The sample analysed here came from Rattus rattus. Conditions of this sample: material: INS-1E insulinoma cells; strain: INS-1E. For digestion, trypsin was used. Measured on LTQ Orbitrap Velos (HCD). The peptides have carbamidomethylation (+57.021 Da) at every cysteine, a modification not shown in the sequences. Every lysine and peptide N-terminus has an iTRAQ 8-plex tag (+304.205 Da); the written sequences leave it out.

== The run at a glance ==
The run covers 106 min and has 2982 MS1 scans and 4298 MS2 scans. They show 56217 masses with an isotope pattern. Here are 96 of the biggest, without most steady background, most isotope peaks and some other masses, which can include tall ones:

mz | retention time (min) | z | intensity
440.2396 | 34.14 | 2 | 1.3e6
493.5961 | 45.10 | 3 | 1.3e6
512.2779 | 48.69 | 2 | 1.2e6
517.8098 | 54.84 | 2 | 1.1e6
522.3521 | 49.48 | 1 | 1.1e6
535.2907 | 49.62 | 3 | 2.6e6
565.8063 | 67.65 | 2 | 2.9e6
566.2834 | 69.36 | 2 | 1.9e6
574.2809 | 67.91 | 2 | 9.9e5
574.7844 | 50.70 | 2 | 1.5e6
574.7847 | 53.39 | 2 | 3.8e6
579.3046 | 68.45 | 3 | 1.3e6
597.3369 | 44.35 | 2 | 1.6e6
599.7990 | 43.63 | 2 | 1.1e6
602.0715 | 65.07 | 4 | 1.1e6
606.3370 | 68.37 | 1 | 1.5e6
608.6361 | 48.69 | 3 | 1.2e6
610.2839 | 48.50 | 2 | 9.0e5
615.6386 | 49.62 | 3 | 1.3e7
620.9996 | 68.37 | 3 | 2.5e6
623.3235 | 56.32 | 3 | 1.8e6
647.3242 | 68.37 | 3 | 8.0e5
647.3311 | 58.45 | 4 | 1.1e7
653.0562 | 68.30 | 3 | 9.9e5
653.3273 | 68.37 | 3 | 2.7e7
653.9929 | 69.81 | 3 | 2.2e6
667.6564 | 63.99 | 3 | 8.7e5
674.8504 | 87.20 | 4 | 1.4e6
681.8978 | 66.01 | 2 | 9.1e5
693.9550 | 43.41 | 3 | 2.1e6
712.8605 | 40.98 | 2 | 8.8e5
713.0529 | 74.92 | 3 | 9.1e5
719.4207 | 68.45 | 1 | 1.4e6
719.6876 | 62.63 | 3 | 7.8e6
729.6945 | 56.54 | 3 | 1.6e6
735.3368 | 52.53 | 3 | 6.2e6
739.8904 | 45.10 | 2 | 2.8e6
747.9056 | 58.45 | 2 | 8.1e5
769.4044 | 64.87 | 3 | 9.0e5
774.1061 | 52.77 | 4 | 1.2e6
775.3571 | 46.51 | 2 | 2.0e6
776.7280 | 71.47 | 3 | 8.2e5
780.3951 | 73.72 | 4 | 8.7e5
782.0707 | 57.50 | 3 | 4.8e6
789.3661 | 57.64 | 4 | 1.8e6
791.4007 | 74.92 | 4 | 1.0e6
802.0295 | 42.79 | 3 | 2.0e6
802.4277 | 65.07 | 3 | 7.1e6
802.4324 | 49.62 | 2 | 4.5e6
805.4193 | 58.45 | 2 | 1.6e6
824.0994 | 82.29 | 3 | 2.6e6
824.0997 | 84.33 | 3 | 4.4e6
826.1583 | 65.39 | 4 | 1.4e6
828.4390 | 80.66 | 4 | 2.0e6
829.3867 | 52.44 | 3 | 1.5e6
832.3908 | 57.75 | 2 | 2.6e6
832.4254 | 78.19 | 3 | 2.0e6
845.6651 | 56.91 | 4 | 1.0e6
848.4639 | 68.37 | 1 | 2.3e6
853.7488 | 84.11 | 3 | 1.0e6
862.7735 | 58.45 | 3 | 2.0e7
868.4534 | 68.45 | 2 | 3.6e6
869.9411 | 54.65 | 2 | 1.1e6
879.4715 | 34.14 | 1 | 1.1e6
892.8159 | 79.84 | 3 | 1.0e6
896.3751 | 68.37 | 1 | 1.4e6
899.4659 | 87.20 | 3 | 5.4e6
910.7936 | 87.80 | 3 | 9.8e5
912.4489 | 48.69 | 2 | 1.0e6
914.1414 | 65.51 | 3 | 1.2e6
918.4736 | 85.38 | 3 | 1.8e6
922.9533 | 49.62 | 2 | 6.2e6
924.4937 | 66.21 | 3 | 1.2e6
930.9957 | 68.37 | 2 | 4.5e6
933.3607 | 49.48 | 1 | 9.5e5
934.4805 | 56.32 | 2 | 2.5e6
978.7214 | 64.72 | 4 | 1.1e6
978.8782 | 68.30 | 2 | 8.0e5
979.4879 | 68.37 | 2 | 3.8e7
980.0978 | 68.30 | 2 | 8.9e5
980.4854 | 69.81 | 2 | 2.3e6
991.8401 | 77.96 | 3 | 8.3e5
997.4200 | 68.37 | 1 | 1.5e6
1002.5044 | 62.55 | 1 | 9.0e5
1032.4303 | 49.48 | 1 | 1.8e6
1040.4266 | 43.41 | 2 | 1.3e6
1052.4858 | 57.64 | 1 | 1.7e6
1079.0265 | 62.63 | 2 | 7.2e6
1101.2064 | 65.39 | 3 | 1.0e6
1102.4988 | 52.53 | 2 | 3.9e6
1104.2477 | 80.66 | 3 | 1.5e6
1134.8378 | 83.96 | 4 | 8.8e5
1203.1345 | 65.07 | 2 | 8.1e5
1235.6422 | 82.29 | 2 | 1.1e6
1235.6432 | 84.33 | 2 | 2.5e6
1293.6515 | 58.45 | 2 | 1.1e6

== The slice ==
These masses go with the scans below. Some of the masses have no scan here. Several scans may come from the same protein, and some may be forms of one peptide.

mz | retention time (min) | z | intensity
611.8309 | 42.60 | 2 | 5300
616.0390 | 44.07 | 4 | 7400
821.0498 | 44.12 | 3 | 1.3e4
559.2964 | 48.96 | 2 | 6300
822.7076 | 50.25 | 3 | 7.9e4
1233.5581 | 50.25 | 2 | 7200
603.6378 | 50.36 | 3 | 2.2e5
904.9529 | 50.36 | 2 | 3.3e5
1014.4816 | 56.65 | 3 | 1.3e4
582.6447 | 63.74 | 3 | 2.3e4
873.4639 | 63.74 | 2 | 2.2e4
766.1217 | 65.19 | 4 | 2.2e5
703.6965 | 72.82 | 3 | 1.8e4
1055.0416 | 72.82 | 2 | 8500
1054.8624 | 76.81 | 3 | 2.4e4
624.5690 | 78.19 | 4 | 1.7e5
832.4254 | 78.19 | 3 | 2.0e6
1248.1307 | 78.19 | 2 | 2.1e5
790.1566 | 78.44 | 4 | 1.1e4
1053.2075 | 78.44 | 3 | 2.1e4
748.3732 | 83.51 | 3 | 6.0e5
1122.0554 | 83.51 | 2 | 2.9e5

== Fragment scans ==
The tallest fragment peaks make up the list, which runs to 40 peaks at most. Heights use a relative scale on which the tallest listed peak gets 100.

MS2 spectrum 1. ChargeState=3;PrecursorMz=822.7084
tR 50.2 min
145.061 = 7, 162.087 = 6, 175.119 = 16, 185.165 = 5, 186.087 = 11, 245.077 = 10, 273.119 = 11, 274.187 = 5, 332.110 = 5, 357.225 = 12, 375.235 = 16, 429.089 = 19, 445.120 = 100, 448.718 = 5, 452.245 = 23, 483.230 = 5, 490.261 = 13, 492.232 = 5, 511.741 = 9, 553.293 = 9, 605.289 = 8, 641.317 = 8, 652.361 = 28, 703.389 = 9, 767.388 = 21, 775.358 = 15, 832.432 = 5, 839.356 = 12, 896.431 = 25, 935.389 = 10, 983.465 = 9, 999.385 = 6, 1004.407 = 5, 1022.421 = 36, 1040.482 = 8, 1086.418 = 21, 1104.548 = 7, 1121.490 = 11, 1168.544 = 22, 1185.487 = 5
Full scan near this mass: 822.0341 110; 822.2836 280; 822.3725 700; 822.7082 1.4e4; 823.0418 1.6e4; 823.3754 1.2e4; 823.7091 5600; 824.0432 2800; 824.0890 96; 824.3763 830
Fragment annotation:
175.12	y1 +R
274.19	y2 +V
375.24	y3 +T
490.26	y4 +D
605.29	y5 +D
839.36	y7 +SM(+15.99)
999.39	y8 +C
1086.42	y9 +S
1185.49	y10 +V
452.25	b1 +M(+15.99)
553.29	b2 +T
652.36	b3 +V
767.39	b4 +D
896.43	b5 +E
983.47	b6 +S
1040.48	b7 +G
1168.54	b8 +Q
357.23	y3-H2O
775.36	y7-CH4SO
935.39	y8-CH4SO
1022.42	y9-CH4SO
1121.49	y10-CH4SO
703.39	b4-CH4SO
832.43	b5-CH4SO
1104.55	b8-CH4SO
145.06	SG internal
186.09	GQ internal
245.08	DE internal
273.12	SGQ internal
332.11	DES internal
Possible peptides:
- M(+15.99)TVDESGQLVSCSM(+15.99)DDTVR	0.99

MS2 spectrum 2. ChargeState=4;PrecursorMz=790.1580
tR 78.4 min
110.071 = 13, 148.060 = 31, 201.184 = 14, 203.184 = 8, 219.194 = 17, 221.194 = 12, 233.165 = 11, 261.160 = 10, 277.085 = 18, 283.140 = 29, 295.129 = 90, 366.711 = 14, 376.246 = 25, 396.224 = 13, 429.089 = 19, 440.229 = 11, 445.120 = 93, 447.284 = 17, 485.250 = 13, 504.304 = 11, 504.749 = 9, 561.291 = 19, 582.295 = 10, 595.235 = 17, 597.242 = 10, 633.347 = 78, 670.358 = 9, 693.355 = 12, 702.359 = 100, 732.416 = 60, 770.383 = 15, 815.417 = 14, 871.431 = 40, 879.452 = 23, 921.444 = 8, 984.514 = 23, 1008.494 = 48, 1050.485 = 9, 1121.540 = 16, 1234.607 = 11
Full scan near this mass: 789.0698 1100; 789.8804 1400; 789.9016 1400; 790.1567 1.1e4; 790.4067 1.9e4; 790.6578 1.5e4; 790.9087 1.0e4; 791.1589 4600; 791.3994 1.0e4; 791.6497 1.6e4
Fragment annotation:
148.06	y1 +E
295.13	y2 +F
376.25	b1 +A
447.28	b2 +A
504.30	b3 +G
633.35	b4 +E
732.42	b5 +V
879.45	b6 +M(+15.99)
1008.49	b7 +E
283.14	PAN internal
396.22	PANL internal
Possible peptides:
- AAGEVM(+15.99)EPANLLAEEKDEDLLFE	0.90

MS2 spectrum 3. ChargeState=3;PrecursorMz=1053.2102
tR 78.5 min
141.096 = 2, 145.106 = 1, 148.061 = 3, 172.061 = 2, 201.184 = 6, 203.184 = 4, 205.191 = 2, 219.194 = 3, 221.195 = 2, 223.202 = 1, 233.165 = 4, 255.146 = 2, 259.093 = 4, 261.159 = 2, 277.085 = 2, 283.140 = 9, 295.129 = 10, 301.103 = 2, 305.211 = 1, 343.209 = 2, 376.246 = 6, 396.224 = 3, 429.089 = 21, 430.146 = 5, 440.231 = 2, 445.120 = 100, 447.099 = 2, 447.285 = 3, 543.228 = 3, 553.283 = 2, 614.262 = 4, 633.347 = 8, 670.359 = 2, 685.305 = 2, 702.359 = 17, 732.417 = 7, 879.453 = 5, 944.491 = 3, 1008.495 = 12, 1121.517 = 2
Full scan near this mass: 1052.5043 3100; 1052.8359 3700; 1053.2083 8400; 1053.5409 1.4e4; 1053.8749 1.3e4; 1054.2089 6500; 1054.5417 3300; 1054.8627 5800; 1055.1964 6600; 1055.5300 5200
The same neutral mass as scan 2, in a different charge state and at about the same time. The peaks in common include scan 2's b1, b2, b4, b5, b6, b7, y1 and y2.
Fragment annotation:
148.06	y1 +E
295.13	y2 +F
376.25	b1 +A
447.29	b2 +A
633.35	b4 +GE
732.42	b5 +V
879.45	b6 +M(+15.99)
1008.50	b7 +E
944.49	b7-CH4SO
305.21	tag ion
Possible peptides:
- AAGEVM(+15.99)EPANLLAEEKDEDLLFE	0.90

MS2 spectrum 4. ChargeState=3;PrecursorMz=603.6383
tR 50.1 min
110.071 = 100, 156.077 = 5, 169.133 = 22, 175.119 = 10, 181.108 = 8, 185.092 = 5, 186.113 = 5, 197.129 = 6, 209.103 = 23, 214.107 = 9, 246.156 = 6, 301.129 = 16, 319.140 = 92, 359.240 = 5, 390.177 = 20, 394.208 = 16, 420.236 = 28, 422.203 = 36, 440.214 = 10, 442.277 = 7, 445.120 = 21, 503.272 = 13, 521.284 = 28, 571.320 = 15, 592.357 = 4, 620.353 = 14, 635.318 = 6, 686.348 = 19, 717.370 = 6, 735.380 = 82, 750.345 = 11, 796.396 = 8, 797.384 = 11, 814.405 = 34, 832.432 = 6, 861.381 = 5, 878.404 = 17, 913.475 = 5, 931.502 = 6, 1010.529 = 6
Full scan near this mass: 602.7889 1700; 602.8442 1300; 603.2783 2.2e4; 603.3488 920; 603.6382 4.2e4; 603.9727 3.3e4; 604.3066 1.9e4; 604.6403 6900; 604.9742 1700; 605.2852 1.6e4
Fragment annotation:
175.12	y1 +R
246.16	y2 +A
359.24	y3 +L
635.32	y5 +EM(+15.99)
750.35	y6 +D
878.40	y7 +Q
420.24	b1 +D
521.28	b2 +T
620.35	b3 +V
735.38	b4 +D
832.43	b5 +P
931.50	b6 +V
442.28	y4-CH4SO
571.32	y5-CH4SO
686.35	y6-CH4SO
814.41	y7-CH4SO
861.38	y7-NH3
913.48	y8-CH4SO
1010.53	y9-CH4SO
503.27	b2-H2O
717.37	b4-H2O
592.36	a3
169.13	PV-CO internal
197.13	PV internal
440.21	DPVQ internal
Possible peptides:
- DTVDPVQDEM(+15.99)LAR	0.99

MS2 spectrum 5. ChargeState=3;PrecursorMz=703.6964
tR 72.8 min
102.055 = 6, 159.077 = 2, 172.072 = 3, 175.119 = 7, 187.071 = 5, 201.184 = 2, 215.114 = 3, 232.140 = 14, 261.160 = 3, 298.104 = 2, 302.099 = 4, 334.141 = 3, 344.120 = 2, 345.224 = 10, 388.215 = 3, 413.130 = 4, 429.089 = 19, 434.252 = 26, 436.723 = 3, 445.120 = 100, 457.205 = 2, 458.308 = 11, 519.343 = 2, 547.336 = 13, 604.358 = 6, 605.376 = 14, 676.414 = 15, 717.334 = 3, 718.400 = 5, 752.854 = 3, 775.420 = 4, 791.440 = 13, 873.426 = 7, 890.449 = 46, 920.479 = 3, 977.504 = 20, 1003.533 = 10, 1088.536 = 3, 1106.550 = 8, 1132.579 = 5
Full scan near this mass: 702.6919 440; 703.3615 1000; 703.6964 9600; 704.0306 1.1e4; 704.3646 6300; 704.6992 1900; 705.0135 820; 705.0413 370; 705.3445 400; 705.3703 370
Fragment annotation:
175.12	y1 +R
232.14	y2 +G
345.22	y3 +L
458.31	y4 +L
605.38	y5 +F
676.41	y6 +A
791.44	y7 +D
920.48	y8 +E
977.50	y9 +G
1106.55	y10 +E
434.25	b1 +E
547.34	b2 +L
604.36	b3 +G
718.40	b4 +N
775.42	b5 +G
890.45	b6 +D
1003.53	b7 +I
1132.58	b8 +E
215.11	y2-NH3
1088.54	y10-H2O
873.43	b6-NH3
519.34	a2
159.08	EG-CO internal
172.07	GN internal
187.07	EG internal
261.16	FL internal
302.10	GED internal
334.14	DAF internal
344.12	GNGD internal
102.06	imm E
Possible peptides:
- ELGNGDIEGEDAFLLGR	0.99

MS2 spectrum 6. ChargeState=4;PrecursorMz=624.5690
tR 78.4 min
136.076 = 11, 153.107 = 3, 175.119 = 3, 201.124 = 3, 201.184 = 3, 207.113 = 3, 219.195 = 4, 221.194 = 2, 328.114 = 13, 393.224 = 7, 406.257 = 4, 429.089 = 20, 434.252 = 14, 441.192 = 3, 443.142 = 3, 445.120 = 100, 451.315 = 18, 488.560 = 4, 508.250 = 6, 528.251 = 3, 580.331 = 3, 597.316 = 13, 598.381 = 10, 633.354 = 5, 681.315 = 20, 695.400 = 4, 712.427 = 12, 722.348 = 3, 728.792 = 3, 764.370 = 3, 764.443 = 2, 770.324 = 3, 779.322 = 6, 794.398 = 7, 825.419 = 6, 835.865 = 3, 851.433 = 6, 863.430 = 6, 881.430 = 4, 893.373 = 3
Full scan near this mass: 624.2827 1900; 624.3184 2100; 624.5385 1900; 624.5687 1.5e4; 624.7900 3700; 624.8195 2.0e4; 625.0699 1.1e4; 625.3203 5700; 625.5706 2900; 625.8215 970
Fragment annotation:
451.32	y1 +K
598.38	y2 +F
712.43	y3 +N
633.35	y8^2
851.43	y12^2
406.26	b1 +T
681.32	b3 +CD
794.40	b4 +I
881.43	b5 +S
695.40	y3-NH3
863.43	b5-H2O
328.11	DPD internal
441.19	PDDL internal
443.14	DPDD internal
Possible peptides:
- TCDISFSDPDDLLNFK	0.99

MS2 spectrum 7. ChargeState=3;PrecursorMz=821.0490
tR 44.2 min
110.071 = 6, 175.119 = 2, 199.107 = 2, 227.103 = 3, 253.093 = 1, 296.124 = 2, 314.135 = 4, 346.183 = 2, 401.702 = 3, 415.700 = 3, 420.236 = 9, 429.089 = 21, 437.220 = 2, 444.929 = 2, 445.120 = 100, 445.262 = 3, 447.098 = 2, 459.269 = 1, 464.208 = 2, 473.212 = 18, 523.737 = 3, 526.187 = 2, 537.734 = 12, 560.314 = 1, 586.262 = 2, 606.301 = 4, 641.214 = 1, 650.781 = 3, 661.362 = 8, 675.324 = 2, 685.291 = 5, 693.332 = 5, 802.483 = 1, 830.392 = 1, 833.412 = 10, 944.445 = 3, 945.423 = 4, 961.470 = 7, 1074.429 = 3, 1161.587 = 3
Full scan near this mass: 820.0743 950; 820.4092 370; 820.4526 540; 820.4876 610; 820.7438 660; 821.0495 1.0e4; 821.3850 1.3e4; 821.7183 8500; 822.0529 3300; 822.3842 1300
Fragment annotation:
175.12	y1 +R
346.18	y3 +GN
459.27	y4 +L
560.31	y5 +T
661.36	y6 +T
833.41	y8 +GD
961.47	y9 +Q
1161.59	y11 +SL
420.24	b1 +D
606.30	b3 +GE
693.33	b4 +S
830.39	b5 +H
415.70	b5^2
945.42	b6 +D
473.21	b6^2
537.73	b7^2 +E
586.26	b8^2 +P
650.78	b9^2 +E
944.45	y9-NH3
675.32	b4-H2O
464.21	b6-H2O^2
685.29	b10-H2O^2
199.11	EP-CO internal
227.10	EP internal
253.09	HD internal
296.12	PES-H2O internal
314.14	PES internal
110.07	imm H
Possible peptides:
- DGESHDEPESLQGDTTLGNR	0.99

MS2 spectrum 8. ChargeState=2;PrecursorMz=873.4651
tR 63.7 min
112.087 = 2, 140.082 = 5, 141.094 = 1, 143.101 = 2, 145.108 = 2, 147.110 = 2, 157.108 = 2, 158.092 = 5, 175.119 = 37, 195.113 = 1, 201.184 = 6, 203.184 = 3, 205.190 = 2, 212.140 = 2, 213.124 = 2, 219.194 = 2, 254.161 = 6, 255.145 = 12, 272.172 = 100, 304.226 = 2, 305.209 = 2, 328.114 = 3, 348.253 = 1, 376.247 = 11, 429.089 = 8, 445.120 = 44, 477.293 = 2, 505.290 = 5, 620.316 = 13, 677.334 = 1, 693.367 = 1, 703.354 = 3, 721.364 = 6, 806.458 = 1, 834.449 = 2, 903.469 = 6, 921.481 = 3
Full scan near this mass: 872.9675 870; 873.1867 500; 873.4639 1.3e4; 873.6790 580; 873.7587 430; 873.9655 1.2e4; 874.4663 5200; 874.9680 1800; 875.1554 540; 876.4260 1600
Fragment annotation:
175.12	y1 +R
272.17	y2 +P
376.25	b1 +A
505.29	b2 +E
620.32	b3 +D
721.36	b4 +T
834.45	b5 +I
921.48	b6 +S
157.11	y1-H2O
158.09	y1-NH3
254.16	y2-H2O
255.15	y2-NH3
677.33	y12-NH3^2
703.35	b4-H2O
903.47	b6-H2O
348.25	a1
477.29	a2
693.37	a4
806.46	a5
328.11	PDD internal
112.09	imm R-NH3
305.21	tag ion
Possible peptides:
- AEDTISILPDDPR	0.99

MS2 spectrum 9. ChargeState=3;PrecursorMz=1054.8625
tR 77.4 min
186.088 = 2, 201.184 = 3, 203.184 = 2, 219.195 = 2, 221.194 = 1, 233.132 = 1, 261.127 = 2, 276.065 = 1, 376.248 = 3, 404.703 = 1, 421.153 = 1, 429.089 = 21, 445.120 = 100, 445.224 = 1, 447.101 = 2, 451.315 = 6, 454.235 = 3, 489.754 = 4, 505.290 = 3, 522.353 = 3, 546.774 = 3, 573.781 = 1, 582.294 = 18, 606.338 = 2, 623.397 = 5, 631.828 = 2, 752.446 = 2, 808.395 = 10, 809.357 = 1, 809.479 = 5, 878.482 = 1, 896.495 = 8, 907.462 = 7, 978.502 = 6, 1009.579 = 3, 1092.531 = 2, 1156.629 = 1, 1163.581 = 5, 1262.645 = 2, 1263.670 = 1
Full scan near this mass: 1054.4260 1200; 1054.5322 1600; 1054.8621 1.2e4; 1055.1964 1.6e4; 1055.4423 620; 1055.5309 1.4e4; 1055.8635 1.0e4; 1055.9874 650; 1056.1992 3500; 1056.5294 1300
Fragment annotation:
451.32	y1 +K
522.35	y2 +A
623.40	y3 +T
752.45	y4 +E
896.50	y6 +SG
1009.58	y7 +L
376.25	b1 +A
505.29	b2 +E
606.34	b3 +T
808.40	b5 +SD
907.46	b6 +V
978.50	b7 +A
1163.58	b9 +NA
1262.65	b10 +V
878.48	y6-H2O
421.15	CIM(+15.99) internal
1263.67	b10 M+1
Possible peptides:
- AETSDVANAVLDGADCIM(+15.99)LSGETAK	0.99

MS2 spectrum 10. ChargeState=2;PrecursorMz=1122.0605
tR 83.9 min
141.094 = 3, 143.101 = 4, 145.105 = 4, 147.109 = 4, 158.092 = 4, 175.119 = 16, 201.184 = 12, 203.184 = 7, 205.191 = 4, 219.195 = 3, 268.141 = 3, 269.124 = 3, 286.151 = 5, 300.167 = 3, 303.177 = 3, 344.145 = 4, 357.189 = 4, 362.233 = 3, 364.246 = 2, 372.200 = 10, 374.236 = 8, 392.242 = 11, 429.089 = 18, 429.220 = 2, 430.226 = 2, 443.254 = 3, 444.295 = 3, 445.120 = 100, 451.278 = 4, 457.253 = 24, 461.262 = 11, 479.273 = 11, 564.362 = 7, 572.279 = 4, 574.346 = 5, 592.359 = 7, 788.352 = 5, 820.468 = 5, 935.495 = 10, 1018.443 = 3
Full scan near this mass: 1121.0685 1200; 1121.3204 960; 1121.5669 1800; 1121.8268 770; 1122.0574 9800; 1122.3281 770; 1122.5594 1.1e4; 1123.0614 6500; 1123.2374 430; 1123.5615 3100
Fragment annotation:
175.12	y1 +R
303.18	y2 +Q
392.24	b1 +S
479.27	b2 +S
592.36	b3 +L
820.47	b5 +LD
935.50	b6 +D
158.09	y1-NH3
286.15	y2-NH3
357.19	y3-NH3
457.25	y4-CH4SO
572.28	y5-CH4SO
788.35	y7-CH4SO
1018.44	y9-CH4SO
461.26	b2-H2O
574.35	b3-H2O
364.25	a1
451.28	a2
564.36	a3
344.15	LDD internal
443.25	DLLT internal
Possible peptides:
- SSLLDDLLTESEDM(+15.99)AQR	0.90

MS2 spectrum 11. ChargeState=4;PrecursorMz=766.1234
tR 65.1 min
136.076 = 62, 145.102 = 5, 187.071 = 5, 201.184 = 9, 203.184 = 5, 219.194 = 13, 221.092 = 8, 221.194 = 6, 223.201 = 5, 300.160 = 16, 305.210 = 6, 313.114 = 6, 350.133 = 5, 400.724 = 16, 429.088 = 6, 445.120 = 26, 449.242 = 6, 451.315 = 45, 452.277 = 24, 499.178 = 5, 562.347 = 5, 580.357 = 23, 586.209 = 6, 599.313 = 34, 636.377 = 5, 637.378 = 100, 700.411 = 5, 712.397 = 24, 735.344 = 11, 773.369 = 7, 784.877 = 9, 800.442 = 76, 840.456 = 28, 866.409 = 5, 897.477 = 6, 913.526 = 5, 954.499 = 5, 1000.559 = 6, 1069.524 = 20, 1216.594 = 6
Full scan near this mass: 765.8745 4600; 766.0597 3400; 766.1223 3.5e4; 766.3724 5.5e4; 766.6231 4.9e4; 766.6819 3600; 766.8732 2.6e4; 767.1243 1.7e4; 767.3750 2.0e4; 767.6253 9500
Fragment annotation:
451.32	y1 +K
580.36	y2 +E
637.38	y3 +G
800.44	y4 +Y
400.72	y4^2
913.53	y5 +I
1000.56	y6 +S
452.28	b1 +F
599.31	b2 +M(+15.99)
712.40	b3 +I
840.46	b4 +Q
897.48	b5 +G
954.50	b6 +G
1069.52	b7 +D
1216.59	b8 +F
562.35	y2-H2O
187.07	GE internal
221.09	YG internal
350.13	DFS internal
136.08	imm Y
305.21	tag ion
Possible peptides:
- FM(+15.99)IQGGDFSNQN(+0.98)GTGGESIYGEK	0.75
- FM(+15.99)IQGGDFSNQNGTGGESIYGEK via the M+1 peak	0.05
- FM(+15.99)IQGGDFSN(+0.98)QNGTGGESIYGEK	0.05
Deamidation and a 13C precursor both add about 1 Da.

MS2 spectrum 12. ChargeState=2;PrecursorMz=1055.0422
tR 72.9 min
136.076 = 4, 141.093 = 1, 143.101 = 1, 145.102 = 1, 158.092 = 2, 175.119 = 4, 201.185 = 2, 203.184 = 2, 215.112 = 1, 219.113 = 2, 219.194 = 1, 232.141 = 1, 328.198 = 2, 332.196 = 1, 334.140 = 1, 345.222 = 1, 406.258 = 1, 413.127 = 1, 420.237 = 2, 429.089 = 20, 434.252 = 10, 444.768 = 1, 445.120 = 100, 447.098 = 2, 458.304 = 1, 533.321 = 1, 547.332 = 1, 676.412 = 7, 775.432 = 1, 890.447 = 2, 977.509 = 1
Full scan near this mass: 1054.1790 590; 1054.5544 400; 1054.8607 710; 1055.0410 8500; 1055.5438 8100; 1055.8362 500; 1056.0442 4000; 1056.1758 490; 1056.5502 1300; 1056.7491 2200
Same neutral mass as scan 5, in a different charge state and at about the same time. Shared peaks include scan 5's b5, b6, y1, y2, y3, y4, y6 and y9.
Fragment annotation:
175.12	y1 +R
232.14	y2 +G
345.22	y3 +L
458.30	y4 +L
676.41	y6 +AF
977.51	y9 +GED
434.25	b1 +E
547.33	b2 +L
775.43	b5 +GNG
890.45	b6 +D
158.09	y1-NH3
215.11	y2-NH3
328.20	y3-NH3
406.26	a1
332.20	AFL internal
334.14	DAF internal
Possible peptides:
- ELGNGDIEGEDAFLLGR	0.99

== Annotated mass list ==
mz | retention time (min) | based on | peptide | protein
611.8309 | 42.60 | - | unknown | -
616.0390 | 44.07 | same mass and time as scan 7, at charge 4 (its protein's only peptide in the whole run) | DGESHDEPESLQGDTTLGNR | Ccar1 (rests on one peptide)
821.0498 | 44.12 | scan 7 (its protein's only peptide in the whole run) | DGESHDEPESLQGDTTLGNR | Ccar1 (rests on one peptide)
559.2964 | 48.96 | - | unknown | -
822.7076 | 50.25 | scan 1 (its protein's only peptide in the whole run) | M(+15.99)TVDESGQLVSCSM(+15.99)DDTVR | Wdr1 (rests on one peptide)
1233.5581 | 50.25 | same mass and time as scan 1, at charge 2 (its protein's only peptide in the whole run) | M(+15.99)TVDESGQLVSCSM(+15.99)DDTVR | Wdr1 (rests on one peptide)
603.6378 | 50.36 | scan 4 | DTVDPVQDEM(+15.99)LAR | Mcm2
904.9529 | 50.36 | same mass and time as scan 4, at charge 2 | DTVDPVQDEM(+15.99)LAR | Mcm2
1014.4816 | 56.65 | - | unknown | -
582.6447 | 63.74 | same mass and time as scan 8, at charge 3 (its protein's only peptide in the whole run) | AEDTISILPDDPR | Churc1 (rests on one peptide)
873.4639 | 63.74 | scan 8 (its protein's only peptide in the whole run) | AEDTISILPDDPR | Churc1 (rests on one peptide)
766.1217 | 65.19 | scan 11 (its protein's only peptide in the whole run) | FM(+15.99)IQGGDFSNQN(+0.98)GTGGESIYGEK (uncertain) | Ppid (rests on one peptide)
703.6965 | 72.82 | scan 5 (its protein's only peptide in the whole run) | ELGNGDIEGEDAFLLGR | Luzp1 (rests on one peptide)
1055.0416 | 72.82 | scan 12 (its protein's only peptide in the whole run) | ELGNGDIEGEDAFLLGR | Luzp1 (rests on one peptide)
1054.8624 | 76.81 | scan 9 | AETSDVANAVLDGADCIM(+15.99)LSGETAK | Pklr
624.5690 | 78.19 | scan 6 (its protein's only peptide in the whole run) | TCDISFSDPDDLLNFK | Ube2m (rests on one peptide)
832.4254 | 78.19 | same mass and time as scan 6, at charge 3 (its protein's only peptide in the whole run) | TCDISFSDPDDLLNFK | Ube2m (rests on one peptide)
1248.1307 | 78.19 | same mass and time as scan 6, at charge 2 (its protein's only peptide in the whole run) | TCDISFSDPDDLLNFK | Ube2m (rests on one peptide)
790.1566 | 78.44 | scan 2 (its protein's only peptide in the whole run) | AAGEVM(+15.99)EPANLLAEEKDEDLLFE | Atp6v1d (rests on one peptide)
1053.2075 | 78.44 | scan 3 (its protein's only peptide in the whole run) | AAGEVM(+15.99)EPANLLAEEKDEDLLFE | Atp6v1d (rests on one peptide)
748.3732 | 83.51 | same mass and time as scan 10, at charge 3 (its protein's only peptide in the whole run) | SSLLDDLLTESEDM(+15.99)AQR | Dnm1l (rests on one peptide)
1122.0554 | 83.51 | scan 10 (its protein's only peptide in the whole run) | SSLLDDLLTESEDM(+15.99)AQR | Dnm1l (rests on one peptide)